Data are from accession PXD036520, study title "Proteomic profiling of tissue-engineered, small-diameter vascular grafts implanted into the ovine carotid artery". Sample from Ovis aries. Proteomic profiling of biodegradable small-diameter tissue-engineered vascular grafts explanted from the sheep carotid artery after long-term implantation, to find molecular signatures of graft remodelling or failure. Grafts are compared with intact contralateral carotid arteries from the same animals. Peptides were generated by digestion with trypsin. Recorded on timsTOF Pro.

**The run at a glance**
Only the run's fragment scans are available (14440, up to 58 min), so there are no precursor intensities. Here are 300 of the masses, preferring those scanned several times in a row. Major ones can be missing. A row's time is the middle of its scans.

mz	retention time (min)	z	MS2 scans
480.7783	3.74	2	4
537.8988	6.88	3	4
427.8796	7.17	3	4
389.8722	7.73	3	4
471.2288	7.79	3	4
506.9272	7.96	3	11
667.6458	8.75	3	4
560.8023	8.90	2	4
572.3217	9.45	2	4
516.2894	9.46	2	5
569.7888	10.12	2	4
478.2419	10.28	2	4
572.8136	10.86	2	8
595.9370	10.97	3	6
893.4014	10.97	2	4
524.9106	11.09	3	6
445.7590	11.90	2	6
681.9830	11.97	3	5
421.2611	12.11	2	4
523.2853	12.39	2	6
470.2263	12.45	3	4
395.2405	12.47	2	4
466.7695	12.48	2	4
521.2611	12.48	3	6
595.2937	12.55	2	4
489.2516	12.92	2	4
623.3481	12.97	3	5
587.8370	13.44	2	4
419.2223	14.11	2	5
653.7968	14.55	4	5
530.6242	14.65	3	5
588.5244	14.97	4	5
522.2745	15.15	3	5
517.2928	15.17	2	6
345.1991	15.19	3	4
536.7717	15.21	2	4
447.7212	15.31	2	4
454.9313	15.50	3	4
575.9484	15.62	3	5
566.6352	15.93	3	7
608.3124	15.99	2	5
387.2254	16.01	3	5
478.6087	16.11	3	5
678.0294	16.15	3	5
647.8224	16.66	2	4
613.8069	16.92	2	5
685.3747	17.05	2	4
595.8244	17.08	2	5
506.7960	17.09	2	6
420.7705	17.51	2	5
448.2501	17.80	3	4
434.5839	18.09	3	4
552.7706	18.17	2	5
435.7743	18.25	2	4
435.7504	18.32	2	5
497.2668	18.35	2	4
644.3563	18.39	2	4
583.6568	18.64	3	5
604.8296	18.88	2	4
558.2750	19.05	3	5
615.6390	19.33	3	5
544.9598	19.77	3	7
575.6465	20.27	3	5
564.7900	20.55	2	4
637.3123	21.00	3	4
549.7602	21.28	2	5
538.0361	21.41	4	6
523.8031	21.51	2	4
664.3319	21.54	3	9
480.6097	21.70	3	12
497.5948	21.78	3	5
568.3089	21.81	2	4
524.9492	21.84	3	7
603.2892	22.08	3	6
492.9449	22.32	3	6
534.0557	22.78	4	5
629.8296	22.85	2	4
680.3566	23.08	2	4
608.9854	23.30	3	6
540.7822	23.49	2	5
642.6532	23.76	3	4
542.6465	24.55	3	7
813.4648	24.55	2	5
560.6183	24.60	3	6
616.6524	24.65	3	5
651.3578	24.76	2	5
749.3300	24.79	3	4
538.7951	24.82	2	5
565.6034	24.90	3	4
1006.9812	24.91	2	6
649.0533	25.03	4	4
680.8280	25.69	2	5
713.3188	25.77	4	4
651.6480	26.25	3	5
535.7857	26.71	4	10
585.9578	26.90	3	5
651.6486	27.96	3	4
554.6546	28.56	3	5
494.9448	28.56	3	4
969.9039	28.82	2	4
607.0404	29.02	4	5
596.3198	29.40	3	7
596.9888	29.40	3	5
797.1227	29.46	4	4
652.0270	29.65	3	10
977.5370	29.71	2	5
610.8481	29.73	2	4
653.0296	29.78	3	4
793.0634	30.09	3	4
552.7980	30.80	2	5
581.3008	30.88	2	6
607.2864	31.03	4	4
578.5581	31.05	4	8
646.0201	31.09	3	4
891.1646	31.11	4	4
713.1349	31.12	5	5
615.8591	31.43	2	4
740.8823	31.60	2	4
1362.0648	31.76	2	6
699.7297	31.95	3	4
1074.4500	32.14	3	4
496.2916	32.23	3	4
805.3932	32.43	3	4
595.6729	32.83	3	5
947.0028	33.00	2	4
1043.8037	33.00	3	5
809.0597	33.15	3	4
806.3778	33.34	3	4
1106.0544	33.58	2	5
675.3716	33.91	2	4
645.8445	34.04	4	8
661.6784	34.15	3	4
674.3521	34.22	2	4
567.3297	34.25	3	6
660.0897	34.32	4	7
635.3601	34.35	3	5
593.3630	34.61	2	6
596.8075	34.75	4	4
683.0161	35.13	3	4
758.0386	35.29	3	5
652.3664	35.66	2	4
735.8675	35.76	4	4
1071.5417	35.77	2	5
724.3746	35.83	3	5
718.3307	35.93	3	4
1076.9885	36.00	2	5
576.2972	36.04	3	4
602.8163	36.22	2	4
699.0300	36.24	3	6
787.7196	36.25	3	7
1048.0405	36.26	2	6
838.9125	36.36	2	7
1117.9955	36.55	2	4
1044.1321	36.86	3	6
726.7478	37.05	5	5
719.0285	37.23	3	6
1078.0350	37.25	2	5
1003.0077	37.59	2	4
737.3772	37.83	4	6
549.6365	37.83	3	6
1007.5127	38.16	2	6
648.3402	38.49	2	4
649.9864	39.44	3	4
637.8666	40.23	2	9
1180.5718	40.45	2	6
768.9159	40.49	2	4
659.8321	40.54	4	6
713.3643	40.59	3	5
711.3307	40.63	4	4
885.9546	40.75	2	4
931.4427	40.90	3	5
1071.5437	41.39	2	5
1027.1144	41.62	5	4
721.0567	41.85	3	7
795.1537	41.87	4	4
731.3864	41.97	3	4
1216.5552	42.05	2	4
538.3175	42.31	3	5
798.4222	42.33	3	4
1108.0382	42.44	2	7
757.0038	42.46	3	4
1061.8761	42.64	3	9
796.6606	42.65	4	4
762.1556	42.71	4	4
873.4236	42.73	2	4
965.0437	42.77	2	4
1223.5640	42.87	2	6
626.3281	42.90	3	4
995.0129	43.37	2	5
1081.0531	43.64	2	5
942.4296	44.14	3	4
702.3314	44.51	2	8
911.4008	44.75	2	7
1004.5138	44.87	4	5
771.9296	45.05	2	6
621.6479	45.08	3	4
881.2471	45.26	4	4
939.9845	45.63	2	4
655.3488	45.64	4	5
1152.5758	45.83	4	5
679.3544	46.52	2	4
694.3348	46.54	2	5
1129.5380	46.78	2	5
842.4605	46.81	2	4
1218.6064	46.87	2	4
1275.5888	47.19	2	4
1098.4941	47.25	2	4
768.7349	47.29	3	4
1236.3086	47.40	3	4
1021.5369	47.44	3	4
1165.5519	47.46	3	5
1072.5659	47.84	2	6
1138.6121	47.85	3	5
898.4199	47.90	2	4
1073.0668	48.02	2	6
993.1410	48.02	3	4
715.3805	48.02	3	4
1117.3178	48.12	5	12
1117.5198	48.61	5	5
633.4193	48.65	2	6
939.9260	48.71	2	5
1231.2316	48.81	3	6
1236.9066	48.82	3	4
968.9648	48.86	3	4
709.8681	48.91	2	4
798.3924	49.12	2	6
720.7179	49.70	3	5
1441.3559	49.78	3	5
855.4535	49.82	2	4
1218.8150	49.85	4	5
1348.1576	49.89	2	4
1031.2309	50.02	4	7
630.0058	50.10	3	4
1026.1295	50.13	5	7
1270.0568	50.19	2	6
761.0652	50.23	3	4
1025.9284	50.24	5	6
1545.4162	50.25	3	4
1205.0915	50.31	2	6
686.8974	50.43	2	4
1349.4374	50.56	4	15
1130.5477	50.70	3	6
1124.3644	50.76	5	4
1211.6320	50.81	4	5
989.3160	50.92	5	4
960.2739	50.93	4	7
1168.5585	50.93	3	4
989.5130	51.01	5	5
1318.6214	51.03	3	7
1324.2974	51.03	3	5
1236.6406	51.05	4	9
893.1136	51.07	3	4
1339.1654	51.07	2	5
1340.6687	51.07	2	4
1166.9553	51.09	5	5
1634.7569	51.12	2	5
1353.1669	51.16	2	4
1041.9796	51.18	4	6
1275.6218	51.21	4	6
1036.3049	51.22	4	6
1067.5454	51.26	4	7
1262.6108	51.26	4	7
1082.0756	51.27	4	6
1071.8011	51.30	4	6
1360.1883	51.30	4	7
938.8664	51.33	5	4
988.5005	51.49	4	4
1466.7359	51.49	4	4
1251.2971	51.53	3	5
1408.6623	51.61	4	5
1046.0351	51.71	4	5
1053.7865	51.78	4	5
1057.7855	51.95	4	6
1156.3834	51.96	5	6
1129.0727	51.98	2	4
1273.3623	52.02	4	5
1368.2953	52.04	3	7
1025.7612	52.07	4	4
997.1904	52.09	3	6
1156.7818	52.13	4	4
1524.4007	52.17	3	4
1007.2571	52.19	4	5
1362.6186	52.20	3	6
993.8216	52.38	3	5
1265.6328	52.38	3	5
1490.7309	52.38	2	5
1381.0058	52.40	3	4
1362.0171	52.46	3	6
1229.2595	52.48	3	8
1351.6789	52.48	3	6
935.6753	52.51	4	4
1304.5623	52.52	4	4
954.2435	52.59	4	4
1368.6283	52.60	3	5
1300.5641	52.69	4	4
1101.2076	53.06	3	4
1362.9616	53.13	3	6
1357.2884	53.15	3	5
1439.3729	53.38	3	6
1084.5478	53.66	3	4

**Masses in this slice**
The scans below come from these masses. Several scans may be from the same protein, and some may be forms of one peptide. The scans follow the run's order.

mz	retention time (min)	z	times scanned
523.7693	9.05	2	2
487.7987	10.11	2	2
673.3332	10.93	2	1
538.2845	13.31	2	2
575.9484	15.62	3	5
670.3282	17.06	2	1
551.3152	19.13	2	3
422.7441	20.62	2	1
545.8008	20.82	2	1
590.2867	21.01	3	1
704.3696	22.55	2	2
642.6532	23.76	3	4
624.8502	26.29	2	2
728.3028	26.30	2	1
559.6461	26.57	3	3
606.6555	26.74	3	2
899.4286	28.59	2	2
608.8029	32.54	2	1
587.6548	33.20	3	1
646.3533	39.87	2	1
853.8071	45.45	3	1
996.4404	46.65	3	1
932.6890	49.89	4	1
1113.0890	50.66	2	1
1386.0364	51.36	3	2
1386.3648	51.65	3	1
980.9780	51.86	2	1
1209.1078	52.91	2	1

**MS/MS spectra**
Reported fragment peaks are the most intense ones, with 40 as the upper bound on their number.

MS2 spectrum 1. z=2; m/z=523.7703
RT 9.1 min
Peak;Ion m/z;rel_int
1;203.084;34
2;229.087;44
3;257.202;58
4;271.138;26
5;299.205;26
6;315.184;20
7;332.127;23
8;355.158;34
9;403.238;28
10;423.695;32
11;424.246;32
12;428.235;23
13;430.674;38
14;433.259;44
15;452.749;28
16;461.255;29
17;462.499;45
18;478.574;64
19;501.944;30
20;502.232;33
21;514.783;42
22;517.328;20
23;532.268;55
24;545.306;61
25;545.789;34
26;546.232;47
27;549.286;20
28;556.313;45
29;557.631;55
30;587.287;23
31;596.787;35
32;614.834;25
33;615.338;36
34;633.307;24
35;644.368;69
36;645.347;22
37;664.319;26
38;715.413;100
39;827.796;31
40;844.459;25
Peptide: MAEAALDAVR [strong]
What each peak is:
203.084 b_2
332.127 b_3
556.313 y_5-NH3
587.287 b_6
644.368 y_6
715.413 y_7
844.459 y_8

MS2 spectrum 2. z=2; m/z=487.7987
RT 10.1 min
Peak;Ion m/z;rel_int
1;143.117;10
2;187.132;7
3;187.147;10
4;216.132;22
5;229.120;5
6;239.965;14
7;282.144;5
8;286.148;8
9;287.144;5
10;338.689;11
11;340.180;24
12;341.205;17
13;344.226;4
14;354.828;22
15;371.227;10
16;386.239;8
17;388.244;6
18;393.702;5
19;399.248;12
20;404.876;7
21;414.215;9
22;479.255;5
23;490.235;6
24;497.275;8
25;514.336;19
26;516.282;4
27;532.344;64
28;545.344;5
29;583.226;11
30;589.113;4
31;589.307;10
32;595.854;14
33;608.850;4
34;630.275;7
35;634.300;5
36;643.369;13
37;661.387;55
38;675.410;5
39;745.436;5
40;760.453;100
Peptide: TLVEGLKSK [very strong]
What each peak is:
187.147 a_2
216.132 y_2-H2O
229.120 int VE
344.226 y_3-H2O
371.227 b_7 2+
386.239 int GLKS
514.336 y_5-H2O
532.344 y_5
643.369 y_6-H2O
661.387 y_6
760.453 y_7

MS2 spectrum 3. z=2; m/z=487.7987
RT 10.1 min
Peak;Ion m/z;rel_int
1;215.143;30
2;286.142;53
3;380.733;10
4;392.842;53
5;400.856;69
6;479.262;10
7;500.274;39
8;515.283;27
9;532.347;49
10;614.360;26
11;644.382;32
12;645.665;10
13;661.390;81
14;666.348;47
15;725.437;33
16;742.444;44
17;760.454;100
The same precursor as scan 2 and at about the same time. Recurring here: scan 2's y_5, y_6 and y_7.
Peptide: TLVEGLKSK [very strong]
What each peak is:
215.143 b_2
286.142 int VEG
380.733 y_7 2+
500.274 b_5
532.347 y_5
661.390 y_6
742.444 y_7-H2O
760.454 y_7

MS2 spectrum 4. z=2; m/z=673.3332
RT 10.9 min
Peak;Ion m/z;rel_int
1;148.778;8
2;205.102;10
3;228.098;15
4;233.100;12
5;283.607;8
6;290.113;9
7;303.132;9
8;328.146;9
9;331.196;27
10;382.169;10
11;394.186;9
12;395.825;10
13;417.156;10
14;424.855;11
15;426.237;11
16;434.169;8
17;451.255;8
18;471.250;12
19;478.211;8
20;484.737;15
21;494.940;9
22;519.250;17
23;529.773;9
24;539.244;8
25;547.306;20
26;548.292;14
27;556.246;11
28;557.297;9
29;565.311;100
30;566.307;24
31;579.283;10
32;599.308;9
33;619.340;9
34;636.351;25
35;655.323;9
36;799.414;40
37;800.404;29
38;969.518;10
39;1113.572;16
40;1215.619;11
Peptide: MTGSGIYAPHSPK [very strong]
What each peak is:
205.102 a_2
233.100 b_2
290.113 b_3
303.132 int TGSG
331.196 y_3
434.169 b_5
547.306 y_5-H2O
548.292 y_5-NH3
557.297 y_11 2+
565.311 y_5
599.308 y_12-NH3 2+
636.351 y_6
799.414 y_7
969.518 y_9
1113.572 y_11

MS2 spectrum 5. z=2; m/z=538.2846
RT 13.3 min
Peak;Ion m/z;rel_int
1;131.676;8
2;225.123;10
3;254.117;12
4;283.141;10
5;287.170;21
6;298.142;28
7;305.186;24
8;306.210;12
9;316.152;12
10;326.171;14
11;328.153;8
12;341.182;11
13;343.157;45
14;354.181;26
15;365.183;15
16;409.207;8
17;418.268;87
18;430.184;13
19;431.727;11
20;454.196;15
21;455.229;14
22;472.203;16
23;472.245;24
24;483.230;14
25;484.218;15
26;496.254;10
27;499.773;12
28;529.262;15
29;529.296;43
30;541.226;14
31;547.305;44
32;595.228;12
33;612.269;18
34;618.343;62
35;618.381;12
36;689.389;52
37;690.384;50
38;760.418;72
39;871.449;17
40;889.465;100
Peptide: SVEAAAELSAK [very strong]
What each peak is:
287.170 y_3-H2O
298.142 b_3-H2O
305.186 y_3
316.152 b_3
418.268 y_4
529.262 b_6
529.296 y_5-H2O
547.305 y_5
618.343 y_6
689.389 y_7
760.418 y_8
871.449 y_9-H2O
889.465 y_9

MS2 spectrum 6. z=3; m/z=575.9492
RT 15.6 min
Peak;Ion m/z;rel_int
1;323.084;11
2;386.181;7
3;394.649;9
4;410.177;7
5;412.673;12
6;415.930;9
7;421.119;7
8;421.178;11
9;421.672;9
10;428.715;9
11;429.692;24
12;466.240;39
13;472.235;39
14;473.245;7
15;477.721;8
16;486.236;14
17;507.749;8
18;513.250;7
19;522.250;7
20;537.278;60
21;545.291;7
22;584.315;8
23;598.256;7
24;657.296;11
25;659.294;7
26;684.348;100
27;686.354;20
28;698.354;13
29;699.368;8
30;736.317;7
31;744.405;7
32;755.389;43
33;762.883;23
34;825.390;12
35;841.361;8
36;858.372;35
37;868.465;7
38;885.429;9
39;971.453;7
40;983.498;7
Peptide: SNEQRQDIAFAYQR [very strong]
What each peak is:
421.178 b_7-NH3 2+
429.692 b_7 2+
466.240 y_3
477.721 b_8-NH3 2+
486.236 b_8 2+
537.278 y_4
598.256 b_5-NH3
684.348 y_5
698.354 y_11 2+
755.389 y_6
762.883 y_12 2+
858.372 b_7
868.465 y_7
971.453 b_8
983.498 y_8

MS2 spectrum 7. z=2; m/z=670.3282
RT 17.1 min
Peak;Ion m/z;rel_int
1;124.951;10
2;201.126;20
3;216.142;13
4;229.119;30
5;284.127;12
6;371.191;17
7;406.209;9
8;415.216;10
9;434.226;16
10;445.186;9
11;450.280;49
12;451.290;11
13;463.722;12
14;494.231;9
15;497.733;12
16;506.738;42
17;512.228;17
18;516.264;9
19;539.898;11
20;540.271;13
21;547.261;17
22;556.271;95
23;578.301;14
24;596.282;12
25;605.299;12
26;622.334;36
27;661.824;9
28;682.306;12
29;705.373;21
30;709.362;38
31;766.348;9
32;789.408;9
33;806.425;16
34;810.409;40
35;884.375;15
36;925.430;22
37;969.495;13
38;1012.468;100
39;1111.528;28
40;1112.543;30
Peptide: DIVSDTSGDFRK [very strong]
What each peak is:
201.126 a_2
229.119 b_2
415.216 b_4
450.280 y_3
497.733 y_9-H2O 2+
506.738 y_9 2+
512.228 b_5-H2O
547.261 y_10-H2O 2+
556.271 y_10 2+
605.299 y_5-NH3
622.334 y_5
661.824 precursor-NH3 2+
709.362 y_6
810.409 y_7
925.430 y_8
1012.468 y_9
1111.528 y_10

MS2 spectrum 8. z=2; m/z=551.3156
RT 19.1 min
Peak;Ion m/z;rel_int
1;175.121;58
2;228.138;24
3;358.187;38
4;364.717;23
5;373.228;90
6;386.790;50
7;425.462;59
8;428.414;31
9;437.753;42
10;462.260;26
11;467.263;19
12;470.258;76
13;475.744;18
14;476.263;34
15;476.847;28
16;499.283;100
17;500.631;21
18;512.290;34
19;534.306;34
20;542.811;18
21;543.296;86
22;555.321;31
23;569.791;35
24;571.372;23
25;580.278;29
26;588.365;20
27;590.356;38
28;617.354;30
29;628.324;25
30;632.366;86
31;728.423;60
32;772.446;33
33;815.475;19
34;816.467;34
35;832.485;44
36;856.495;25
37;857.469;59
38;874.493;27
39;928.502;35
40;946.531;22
Peptide: NIELAVMRR [moderate]
What each peak is:
175.121 y_1
228.138 b_2
364.717 y_6-NH3 2+
373.228 y_6 2+
437.753 y_7 2+
462.260 y_3
470.258 b_4
542.811 precursor-NH3 2+
632.366 y_5
728.423 y_6-NH3
856.495 y_7-H2O
857.469 y_7-NH3
874.493 y_7

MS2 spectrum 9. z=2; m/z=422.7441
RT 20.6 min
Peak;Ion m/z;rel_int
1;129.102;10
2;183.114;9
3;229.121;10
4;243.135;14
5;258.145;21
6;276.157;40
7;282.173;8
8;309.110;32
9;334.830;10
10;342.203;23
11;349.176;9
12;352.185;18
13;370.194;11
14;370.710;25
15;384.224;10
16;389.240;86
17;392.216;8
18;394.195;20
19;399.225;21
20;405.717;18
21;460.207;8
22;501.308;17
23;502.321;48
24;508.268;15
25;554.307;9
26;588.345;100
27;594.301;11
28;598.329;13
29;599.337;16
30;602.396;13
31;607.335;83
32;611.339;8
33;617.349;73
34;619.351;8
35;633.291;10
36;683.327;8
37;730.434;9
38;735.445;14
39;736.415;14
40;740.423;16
Peptide: NIDILEK [very strong]
What each peak is:
129.102 y_1-H2O
258.145 y_2-H2O
276.157 y_2
342.203 int IDI
389.240 y_3
502.321 y_4
599.337 y_5-H2O
617.349 y_5
730.434 y_6

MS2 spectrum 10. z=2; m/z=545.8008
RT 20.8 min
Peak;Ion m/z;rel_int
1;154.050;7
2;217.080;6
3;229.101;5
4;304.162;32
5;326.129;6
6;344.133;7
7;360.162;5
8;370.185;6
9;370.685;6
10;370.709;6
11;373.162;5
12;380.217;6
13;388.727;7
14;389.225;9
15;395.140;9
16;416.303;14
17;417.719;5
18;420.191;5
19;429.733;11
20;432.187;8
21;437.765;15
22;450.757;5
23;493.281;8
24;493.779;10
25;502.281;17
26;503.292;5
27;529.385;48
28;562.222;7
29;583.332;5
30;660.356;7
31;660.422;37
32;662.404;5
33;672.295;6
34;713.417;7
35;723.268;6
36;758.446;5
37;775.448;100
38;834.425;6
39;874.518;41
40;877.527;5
Peptide: SEVDMLKIR [very strong]
What each peak is:
217.080 b_2
416.303 y_3
437.765 y_7 2+
493.281 y_8-H2O 2+
493.779 y_8-NH3 2+
502.281 y_8 2+
529.385 y_4
562.222 b_5
660.422 y_5
775.448 y_6
874.518 y_7

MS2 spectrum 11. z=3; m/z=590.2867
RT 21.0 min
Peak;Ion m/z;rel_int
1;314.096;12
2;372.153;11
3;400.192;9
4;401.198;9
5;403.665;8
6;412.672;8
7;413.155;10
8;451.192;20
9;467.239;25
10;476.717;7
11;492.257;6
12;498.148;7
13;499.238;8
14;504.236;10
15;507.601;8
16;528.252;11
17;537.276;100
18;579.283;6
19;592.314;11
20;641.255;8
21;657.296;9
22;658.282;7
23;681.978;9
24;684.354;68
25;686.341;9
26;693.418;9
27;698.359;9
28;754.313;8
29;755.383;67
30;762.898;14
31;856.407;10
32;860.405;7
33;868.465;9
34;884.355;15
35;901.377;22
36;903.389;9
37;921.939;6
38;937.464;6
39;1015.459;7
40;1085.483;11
Against scan 6, this peptide measures about 43.01 Da heavier. Shared peaks include scan 6's y_4, y_5, y_6, y_7 and y_11 2+. Moved by the same mass, divided by the ion's charge: that scan's b_7 to 901.377, b_7 2+ to 451.192.
Peptide: (+43.01)-SNEQRQDIAFAYQR [strong]
What each peak is:
372.153 int NEQ
400.192 int RQD
451.192 b_7 2+
492.257 y_8 2+
528.252 int NEQR
537.276 y_4
641.255 b_5-NH3
658.282 b_5
684.354 y_5
698.359 y_11 2+
755.383 y_6
868.465 y_7
884.355 b_7-NH3
901.377 b_7
1085.483 b_9

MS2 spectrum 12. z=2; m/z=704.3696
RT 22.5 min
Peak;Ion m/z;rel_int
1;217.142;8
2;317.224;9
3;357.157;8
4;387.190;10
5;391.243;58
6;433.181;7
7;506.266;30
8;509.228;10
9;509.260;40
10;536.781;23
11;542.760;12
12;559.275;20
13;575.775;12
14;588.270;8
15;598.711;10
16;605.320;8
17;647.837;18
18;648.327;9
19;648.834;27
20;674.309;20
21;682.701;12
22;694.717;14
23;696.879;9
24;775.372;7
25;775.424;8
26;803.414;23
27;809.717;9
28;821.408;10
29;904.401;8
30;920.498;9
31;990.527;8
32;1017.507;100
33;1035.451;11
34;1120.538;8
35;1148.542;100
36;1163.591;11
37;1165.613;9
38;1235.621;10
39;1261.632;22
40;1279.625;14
Peptide: IMVSRSEVDMLK [very strong]
What each peak is:
391.243 y_3
506.266 y_4
509.260 b_9 2+
647.837 y_11 2+
803.414 b_7
821.408 y_7
1017.507 b_9
1148.542 b_10
1163.591 y_10
1261.632 b_11

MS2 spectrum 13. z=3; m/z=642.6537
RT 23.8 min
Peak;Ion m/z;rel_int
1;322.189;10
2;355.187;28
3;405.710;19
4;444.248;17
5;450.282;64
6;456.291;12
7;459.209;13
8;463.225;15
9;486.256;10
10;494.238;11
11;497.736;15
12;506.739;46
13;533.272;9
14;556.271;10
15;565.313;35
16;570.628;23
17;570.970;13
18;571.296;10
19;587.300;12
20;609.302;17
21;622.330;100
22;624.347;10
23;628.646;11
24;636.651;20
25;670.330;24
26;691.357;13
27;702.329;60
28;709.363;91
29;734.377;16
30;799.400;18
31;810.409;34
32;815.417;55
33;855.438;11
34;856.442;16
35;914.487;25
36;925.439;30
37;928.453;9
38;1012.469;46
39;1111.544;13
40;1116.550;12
Compared with scan 7, this peptide measures about 586.30 Da heavier. The peaks in common include scan 7's y_5, y_6, y_7, y_8, y_9, y_9 2+, y_10 and y_10 2+. Shifted by that mass: that scan's b_2 to 815.417 (b_7 here).
Peptide: TDLEKDIVSDTSGDFRK [very strong]
What each peak is:
355.187 y_6 2+
405.710 y_7 2+
450.282 y_3
459.209 b_4
463.225 y_8 2+
486.256 int DLEK
497.736 y_9-H2O 2+
506.739 y_9 2+
556.271 y_10 2+
565.313 y_4
570.628 y_15 3+
587.300 b_5
609.302 b_11 2+
622.330 y_5
636.651 precursor-H2O 3+
670.330 y_12 2+
691.357 y_6-H2O
702.329 b_6
709.363 y_6
734.377 y_13 2+
810.409 y_7
815.417 b_7
855.438 y_15 2+
914.487 b_8
925.439 y_8
1012.469 y_9
1111.544 y_10
1116.550 b_10

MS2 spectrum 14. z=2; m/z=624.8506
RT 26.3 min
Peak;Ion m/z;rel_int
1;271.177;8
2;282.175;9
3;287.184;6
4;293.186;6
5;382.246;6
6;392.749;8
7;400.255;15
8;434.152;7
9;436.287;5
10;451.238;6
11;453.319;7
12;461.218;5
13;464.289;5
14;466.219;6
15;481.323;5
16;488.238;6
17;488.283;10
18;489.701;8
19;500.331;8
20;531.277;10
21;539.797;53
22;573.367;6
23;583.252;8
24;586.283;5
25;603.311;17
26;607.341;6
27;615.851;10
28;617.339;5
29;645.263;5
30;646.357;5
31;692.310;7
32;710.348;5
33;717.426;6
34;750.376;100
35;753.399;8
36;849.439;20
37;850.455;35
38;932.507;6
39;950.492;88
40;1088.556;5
Peptide: GLKTVFDEAIR [very strong]
What each peak is:
271.177 y_2-NH3
382.246 b_4-H2O
400.255 b_4
488.283 y_4
539.797 y_9 2+
586.283 y_5-NH3
603.311 y_5
615.851 precursor-H2O 2+
750.376 y_6
849.439 y_7
950.492 y_8

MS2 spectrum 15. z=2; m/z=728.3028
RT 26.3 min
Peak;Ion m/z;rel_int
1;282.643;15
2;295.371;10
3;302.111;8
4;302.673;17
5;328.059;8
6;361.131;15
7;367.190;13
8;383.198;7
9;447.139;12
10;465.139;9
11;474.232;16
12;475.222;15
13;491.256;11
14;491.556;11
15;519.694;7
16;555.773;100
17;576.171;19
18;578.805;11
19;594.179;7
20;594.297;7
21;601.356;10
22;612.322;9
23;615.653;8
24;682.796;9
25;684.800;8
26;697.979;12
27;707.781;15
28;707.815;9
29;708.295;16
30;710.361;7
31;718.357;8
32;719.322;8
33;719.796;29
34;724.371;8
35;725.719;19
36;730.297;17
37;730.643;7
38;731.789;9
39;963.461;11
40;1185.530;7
Peptide: C(+39.99)SDFTEEIC(+57.02)RR [moderate]
What each peak is:
328.059 b_3-H2O
367.190 y_5 2+
474.232 y_3-NH3
491.256 y_3
555.773 y_8 2+
576.171 b_5-H2O
594.179 b_5
719.796 precursor-NH3 2+
963.461 y_7

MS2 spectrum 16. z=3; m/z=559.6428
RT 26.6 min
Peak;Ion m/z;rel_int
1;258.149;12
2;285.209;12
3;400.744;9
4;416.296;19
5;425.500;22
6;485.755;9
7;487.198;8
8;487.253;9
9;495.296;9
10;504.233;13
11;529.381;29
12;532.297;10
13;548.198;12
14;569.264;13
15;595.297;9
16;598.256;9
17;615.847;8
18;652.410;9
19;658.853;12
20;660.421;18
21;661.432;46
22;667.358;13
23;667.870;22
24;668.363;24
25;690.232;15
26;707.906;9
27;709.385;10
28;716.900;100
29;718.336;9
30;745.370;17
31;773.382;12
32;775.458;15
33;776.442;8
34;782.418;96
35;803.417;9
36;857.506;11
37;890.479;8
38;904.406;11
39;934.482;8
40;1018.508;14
Compared with scan 12, this peptide measures about 269.18 Da heavier. Recurring here: scan 12's b_7. Shifted by that mass, divided by the ion's charge: that scan's y_3 to 660.421 (y_5 here), y_4 to 775.458 (y_6 here), y_11 2+ to 782.418 (y_13 2+ here).
Peptide: IMVSRSEVDMLKIR [very strong]
What each peak is:
416.296 y_3
529.381 y_4
658.853 y_11-NH3 2+
660.421 y_5
667.358 y_11 2+
707.906 y_12-H2O 2+
716.900 y_12 2+
775.458 y_6
782.418 y_13 2+
803.417 b_7

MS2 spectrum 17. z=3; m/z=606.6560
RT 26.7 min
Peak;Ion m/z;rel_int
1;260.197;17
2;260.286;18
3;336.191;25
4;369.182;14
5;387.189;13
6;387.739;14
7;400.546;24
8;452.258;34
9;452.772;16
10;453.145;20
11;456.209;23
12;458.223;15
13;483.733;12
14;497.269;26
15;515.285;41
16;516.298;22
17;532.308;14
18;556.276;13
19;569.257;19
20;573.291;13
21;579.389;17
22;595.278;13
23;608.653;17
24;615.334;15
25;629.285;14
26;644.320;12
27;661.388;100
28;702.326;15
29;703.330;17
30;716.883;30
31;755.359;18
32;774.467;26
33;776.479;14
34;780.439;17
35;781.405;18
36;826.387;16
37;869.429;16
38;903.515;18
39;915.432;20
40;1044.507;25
Peptide: (+42.01)-SEKSVEAAAELSAKDLK [very strong]
What each peak is:
260.197 y_2
369.182 b_3-H2O
387.189 b_3
387.739 y_7 2+
452.258 y_8 2+
456.209 b_4-H2O
458.223 b_9 2+
573.291 b_5
661.388 y_6
702.326 b_6
755.359 b_7-H2O
774.467 y_7
780.439 y_15 2+
826.387 b_8-H2O
903.515 y_8
915.432 b_9

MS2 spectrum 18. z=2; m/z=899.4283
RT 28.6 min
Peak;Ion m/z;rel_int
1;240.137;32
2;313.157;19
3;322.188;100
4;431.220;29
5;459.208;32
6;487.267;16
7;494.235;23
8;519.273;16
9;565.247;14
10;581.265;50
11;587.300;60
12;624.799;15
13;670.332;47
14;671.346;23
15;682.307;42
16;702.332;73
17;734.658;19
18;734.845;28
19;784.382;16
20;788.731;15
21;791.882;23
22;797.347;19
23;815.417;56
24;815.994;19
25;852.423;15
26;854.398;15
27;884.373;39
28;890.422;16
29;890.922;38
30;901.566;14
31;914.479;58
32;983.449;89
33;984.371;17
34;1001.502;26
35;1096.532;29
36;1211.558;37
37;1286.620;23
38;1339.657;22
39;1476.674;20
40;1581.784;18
Relative to scan 13, the neutral mass is about 128.10 Da lighter. Recurring here: that scan's b_4, b_5, b_6, b_7 and b_8. Moved by the same mass: that scan's y_3 to 322.188 (y_2 here), y_5 to 494.235 (y_4 here), y_6 to 581.265 (y_5 here), y_7 to 682.307 (y_6 here), y_8 to 797.347 (y_7 here).
Peptide: TDLEKDIVSDTSGDFR [very strong]
What each peak is:
322.188 y_2
459.208 b_4
494.235 y_4
581.265 y_5
587.300 b_5
670.332 y_12 2+
682.307 y_6
702.332 b_6
734.845 y_13 2+
797.347 y_7
815.417 b_7
884.373 y_8
890.422 precursor-H2O 2+
890.922 precursor-NH3 2+
914.479 b_8
983.449 y_9
1001.502 b_9
1096.532 y_10
1211.558 y_11
1286.620 b_12-H2O
1339.657 y_12
1476.674 b_14
1581.784 y_14

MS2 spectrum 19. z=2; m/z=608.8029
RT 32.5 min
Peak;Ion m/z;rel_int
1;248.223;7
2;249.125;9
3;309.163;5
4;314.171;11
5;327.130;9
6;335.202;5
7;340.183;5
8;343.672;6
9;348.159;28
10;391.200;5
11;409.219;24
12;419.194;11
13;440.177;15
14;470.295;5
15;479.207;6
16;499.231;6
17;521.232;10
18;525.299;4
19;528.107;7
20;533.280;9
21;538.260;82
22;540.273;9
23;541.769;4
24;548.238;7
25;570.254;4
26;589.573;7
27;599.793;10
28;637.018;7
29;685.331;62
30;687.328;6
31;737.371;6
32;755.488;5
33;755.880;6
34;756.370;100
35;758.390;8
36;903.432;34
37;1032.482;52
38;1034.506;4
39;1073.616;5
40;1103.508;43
Peptide: IAEFAFEYAR [very strong]
What each peak is:
314.171 b_3
409.219 y_3
419.194 int AEFA
521.232 y_4-NH3
538.260 y_4
599.793 precursor-H2O 2+
685.331 y_5
756.370 y_6
903.432 y_7
1032.482 y_8
1103.508 y_9

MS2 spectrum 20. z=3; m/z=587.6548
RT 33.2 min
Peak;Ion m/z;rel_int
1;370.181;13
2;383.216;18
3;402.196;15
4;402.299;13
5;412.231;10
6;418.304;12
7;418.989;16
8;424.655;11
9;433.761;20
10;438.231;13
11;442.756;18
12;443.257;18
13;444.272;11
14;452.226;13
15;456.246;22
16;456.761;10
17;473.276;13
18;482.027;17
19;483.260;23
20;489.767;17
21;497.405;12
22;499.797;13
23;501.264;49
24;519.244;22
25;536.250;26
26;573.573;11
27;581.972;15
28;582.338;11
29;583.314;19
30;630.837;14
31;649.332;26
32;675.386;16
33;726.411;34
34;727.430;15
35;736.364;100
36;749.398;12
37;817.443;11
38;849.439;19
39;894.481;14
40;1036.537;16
Peptide: KGTDVPKWISIMTER [strong]
What each peak is:
402.196 b_4
412.231 int PKW
483.260 b_5-H2O
501.264 b_5
536.250 y_4
581.972 precursor-NH3 3+
630.837 y_10 2+
649.332 y_5
726.411 b_7
736.364 y_6
849.439 y_7
894.481 b_8-H2O

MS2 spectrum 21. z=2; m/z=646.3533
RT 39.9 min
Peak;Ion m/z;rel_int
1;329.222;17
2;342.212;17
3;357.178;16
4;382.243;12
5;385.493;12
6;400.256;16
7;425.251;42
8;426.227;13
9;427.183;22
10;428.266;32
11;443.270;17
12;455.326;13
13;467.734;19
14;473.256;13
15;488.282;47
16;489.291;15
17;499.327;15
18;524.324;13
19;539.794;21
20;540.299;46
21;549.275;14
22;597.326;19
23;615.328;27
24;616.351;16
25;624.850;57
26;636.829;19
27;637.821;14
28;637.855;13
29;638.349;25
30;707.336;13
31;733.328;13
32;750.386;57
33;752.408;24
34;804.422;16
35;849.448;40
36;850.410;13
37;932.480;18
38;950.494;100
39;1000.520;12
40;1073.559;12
Relative to scan 14, this peptide measures about 43.01 Da heavier. Shared peaks include scan 14's y_4, y_6, y_7, y_8 and y_9 2+. Shifted by that mass: scan 14's b_4 to 443.270.
Peptide: (+43.01)-GLKTVFDEAIR [strong]
What each peak is:
342.212 b_3
425.251 b_4-H2O
426.227 b_4-NH3
443.270 b_4
488.282 y_4
524.324 b_5-H2O
539.794 y_9 2+
750.386 y_6
804.422 b_7
849.448 y_7
932.480 y_8-H2O
950.494 y_8

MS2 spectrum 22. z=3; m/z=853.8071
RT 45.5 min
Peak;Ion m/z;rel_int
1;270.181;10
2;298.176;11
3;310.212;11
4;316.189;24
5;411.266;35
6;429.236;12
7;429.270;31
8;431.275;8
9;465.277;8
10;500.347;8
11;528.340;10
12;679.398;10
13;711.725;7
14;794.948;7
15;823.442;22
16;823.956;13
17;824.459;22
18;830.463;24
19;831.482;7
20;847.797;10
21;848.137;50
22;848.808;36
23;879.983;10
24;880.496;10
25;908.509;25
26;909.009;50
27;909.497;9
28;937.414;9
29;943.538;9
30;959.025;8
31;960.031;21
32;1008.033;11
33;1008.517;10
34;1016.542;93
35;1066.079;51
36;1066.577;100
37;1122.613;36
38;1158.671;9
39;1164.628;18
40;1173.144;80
Peptide: TLTLVDTGIGMTKADLVNNLGTIAK [strong]
What each peak is:
298.176 b_3-H2O
316.189 b_3
411.266 b_4-H2O
429.236 int TLVD
429.270 b_4
465.277 y_9 2+
500.347 a_5
528.340 b_5
794.948 y_15 2+
823.442 y_16 2+
830.463 y_8
847.797 precursor-H2O 3+
848.137 precursor-NH3 3+
879.983 y_17 2+
908.509 y_18 2+
909.009 y_18 2+ iso1
959.025 y_19 2+
1008.033 y_20-NH3 2+
1016.542 y_20 2+
1066.079 y_21 2+
1066.577 y_21 2+ iso1
1122.613 y_22 2+
1164.628 y_23-NH3 2+
1173.144 y_23 2+

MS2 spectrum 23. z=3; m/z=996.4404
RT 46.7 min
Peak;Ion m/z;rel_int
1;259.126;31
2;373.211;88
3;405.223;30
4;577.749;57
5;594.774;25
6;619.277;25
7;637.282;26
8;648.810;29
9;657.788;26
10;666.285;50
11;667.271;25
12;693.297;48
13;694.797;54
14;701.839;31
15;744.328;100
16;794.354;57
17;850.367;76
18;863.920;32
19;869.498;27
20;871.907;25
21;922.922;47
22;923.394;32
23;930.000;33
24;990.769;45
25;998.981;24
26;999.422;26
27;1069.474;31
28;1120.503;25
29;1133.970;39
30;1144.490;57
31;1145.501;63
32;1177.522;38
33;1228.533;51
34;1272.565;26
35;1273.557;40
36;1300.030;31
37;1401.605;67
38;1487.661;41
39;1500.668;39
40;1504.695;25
Peptide: AIHTALDC(+57.02)C(+57.02)GMTGVVEQFFTDTC(+57.02)PEK [strong]
What each peak is:
373.211 y_3
405.223 b_4-H2O
666.285 b_12 2+
694.797 b_13 2+
744.328 b_14 2+
850.367 y_7
990.769 precursor-NH3 3+
1177.522 b_21 2+
1272.565 y_10
1401.605 y_11
1487.661 b_14
1500.668 y_12

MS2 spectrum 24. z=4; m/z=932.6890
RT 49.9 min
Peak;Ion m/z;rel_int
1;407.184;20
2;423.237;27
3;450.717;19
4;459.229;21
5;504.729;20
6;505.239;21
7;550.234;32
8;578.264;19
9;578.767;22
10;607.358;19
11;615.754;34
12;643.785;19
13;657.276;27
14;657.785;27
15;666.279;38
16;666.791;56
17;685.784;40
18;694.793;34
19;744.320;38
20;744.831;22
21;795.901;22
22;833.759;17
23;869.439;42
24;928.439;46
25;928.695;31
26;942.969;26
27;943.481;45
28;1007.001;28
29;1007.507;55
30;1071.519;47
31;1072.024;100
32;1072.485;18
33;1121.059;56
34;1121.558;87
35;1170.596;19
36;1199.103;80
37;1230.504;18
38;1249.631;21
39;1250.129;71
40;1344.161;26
Relative to scan 23, the neutral mass is about 740.43 Da heavier. Recurring here: that scan's b_12 2+, b_13 2+ and b_14 2+.
Peptide: AIHTALDC(+57.02)C(+57.02)GMTGVVEQFFTDTC(+57.02)PEKTLVEGLK [strong]
What each peak is:
423.237 b_4
550.234 b_10 2+
607.358 b_6
615.754 b_11 2+
657.276 b_12-H2O 2+
666.279 b_12 2+
685.784 b_13-H2O 2+
694.793 b_13 2+
744.320 b_14 2+
795.901 y_14 2+
869.439 y_15 2+
928.439 precursor-NH3 4+
928.695 precursor-NH3 4+ iso1
942.969 y_16 2+
1007.001 y_17 2+
1007.507 y_17 2+ iso1
1071.519 y_18 2+
1072.024 y_18 2+ iso1
1121.059 y_19 2+
1121.558 y_19 2+ iso1
1170.596 y_20 2+
1199.103 y_21 2+
1230.504 b_11
1249.631 y_22 2+

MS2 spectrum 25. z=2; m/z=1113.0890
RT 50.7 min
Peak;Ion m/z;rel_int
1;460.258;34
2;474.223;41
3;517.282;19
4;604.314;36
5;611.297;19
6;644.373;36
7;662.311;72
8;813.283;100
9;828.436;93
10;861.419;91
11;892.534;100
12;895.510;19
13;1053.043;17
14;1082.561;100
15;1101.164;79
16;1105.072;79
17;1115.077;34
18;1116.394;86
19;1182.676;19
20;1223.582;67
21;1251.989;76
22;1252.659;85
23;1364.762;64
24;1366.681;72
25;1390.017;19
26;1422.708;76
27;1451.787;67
Peptide: FIQAWQSLPDFGISYVVVR [weak]
What each peak is:
460.258 b_4
861.419 b_7
892.534 y_8
1364.762 y_12
1451.787 y_13

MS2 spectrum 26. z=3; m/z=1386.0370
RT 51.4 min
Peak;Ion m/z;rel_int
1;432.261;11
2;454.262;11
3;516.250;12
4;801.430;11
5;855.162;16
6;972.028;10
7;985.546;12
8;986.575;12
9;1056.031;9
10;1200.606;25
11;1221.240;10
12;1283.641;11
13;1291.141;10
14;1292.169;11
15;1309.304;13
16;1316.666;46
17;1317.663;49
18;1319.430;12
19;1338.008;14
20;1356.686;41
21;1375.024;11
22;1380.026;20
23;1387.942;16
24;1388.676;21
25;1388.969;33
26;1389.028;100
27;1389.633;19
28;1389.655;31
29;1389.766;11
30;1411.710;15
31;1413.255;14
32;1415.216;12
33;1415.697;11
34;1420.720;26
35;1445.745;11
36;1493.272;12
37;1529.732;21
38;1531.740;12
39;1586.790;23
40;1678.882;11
Peptide: ETLKELSLAGNGLGDEGAQLLC(+57.02)ESLLQPGC(+57.02)QLESLWVK [weak]
What each peak is:
432.261 y_3
454.262 b_4-H2O
516.250 int LLC(+57.02)E
801.430 b_7
985.546 b_9
1291.141 b_25-H2O 2+
1316.666 y_11
1317.663 y_11 iso1
1356.686 b_26 2+
1380.026 precursor-H2O 3+
1411.710 b_27-H2O 2+
1415.697 y_25 2+
1420.720 b_27 2+

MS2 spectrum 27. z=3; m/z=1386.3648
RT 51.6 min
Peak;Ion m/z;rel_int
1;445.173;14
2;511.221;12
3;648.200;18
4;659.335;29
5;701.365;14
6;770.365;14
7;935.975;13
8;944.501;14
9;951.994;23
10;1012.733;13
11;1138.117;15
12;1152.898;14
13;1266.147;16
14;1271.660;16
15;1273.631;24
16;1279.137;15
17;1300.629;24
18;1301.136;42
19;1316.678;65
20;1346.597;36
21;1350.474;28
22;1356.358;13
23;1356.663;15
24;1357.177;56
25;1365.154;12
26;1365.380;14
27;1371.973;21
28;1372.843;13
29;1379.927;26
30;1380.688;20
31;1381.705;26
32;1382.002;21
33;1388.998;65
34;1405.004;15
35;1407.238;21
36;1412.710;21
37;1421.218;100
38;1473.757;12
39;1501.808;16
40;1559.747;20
Peptide: not identified

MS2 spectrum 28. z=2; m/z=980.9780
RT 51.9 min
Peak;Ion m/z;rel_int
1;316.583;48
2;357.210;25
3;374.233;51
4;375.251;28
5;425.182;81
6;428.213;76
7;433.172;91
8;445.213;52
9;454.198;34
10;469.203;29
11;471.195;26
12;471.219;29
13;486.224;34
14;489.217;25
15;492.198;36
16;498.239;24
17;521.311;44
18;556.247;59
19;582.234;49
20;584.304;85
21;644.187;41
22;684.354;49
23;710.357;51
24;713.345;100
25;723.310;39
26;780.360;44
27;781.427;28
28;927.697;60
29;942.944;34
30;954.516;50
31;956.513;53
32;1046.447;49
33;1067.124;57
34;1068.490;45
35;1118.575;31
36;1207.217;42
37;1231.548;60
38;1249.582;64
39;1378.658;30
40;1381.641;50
Peptide: (+43.01)-IAQDLEMYGVNYFNIK [weak]
What each peak is:
357.210 y_3-NH3
374.233 y_3
425.182 int NYF
428.213 int AQDL
454.198 b_4-NH3
471.219 b_4
521.311 y_4
584.304 b_5
713.345 b_6
954.516 y_8
1046.447 b_9-H2O

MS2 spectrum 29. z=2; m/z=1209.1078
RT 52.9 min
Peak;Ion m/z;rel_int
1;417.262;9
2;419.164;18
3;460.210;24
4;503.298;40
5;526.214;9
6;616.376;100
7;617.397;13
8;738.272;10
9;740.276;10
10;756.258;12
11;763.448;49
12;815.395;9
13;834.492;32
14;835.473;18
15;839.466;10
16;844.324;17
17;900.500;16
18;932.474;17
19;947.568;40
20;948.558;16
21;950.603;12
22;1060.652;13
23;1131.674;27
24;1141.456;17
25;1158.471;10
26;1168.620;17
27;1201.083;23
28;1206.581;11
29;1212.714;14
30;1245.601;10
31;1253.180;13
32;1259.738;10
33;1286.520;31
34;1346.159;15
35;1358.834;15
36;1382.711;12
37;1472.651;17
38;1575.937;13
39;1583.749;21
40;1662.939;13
Peptide: TMADSSYSSEVQAILAFLSLQR [strong]
What each peak is:
419.164 b_4
503.298 y_4
616.376 y_5
738.272 b_7-H2O
763.448 y_6
834.492 y_7
947.568 y_8
1060.652 y_9
1131.674 y_10
1158.471 b_11
1259.738 y_11
1286.520 b_12
1358.834 y_12
1583.749 b_15

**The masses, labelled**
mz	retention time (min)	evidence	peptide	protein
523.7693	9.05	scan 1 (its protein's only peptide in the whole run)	MAEAALDAVR	Phospholipase A2 (A0A836A2P1) (rests on one peptide)
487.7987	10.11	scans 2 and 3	TLVEGLKSK	CD9 antigen (A0A836D5M0)
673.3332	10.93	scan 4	MTGSGIYAPHSPK	Pantetheinase (A0A836D0X1)
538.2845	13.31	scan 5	SVEAAAELSAK	Uncharacterized protein (A0AC11DNY8)
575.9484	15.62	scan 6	SNEQRQDIAFAYQR	ANXA2
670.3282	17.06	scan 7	DIVSDTSGDFRK	ANXA2
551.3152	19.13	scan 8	NIELAVMRR (uncertain)	Proteasome subunit alpha type (A0A6P7ENQ4), if the peptide is right
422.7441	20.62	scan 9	NIDILEK	Pantetheinase (A0A836D0X1)
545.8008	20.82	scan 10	SEVDMLKIR	ANXA2
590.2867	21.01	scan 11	(+43.01)-SNEQRQDIAFAYQR	ANXA2
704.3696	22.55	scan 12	IMVSRSEVDMLK	ANXA2
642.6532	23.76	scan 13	TDLEKDIVSDTSGDFRK	ANXA2
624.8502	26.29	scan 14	GLKTVFDEAIR	small monomeric GTPase (C5IJA1)
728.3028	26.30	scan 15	C(+39.99)SDFTEEIC(+57.02)RR (uncertain)	IDH3A, if the peptide is right
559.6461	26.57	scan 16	IMVSRSEVDMLKIR	ANXA2
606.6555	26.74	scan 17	(+42.01)-SEKSVEAAAELSAKDLK	Uncharacterized protein (A0AC11DNY8)
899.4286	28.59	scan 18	TDLEKDIVSDTSGDFR	ANXA2
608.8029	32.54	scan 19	IAEFAFEYAR	IDH3A
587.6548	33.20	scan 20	KGTDVPKWISIMTER	ANXA2
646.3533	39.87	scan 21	(+43.01)-GLKTVFDEAIR	small monomeric GTPase (C5IJA1)
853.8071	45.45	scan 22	TLTLVDTGIGMTKADLVNNLGTIAK	Uncharacterized protein (A0A836CS67)
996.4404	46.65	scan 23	AIHTALDC(+57.02)C(+57.02)GMTGVVEQFFTDTC(+57.02)PEK	CD9 antigen (A0A836D5M0)
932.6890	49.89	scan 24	AIHTALDC(+57.02)C(+57.02)GMTGVVEQFFTDTC(+57.02)PEKTLVEGLK	CD9 antigen (A0A836D5M0)
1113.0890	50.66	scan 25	FIQAWQSLPDFGISYVVVR (uncertain)	PH domain-containing protein (A0A6P7D8V5), if the peptide is right
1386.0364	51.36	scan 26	ETLKELSLAGNGLGDEGAQLLC(+57.02)ESLLQPGC(+57.02)QLESLWVK (uncertain)	RNH1, if the peptide is right
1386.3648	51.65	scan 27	not assigned	-
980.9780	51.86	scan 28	(+43.01)-IAQDLEMYGVNYFNIK (only a guess)	FERM domain-containing protein (A0A836CQ71), if the peptide is right
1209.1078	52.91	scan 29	TMADSSYSSEVQAILAFLSLQR	PH domain-containing protein (A0A6P7D8V5)

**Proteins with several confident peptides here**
- Scans 2, 3, 23 and 24: 3 peptides of CD9 antigen (JEQ12_015043, A0A836D5M0). These scans cover residues 235-269 of its 318 residues.
- Scans 4 and 9: 2 peptides of Pantetheinase (JEQ12_018854, A0A836D0X1). These scans cover residues 496-502 and 713-725 of its 1524 residues.
- Scans 5 and 17: 2 peptides of Uncharacterized protein (A0AC11DNY8). These scans cover residues 154-170 of its 254 residues.
- Scans 6, 7, 10, 11, 12, 13, 16, 18 and 20: 8 peptides of Annexin A2 (ANXA2, A2SW69). These scans cover residues 64-77, 153-169, 206-220 and 291-304 of its 339 residues.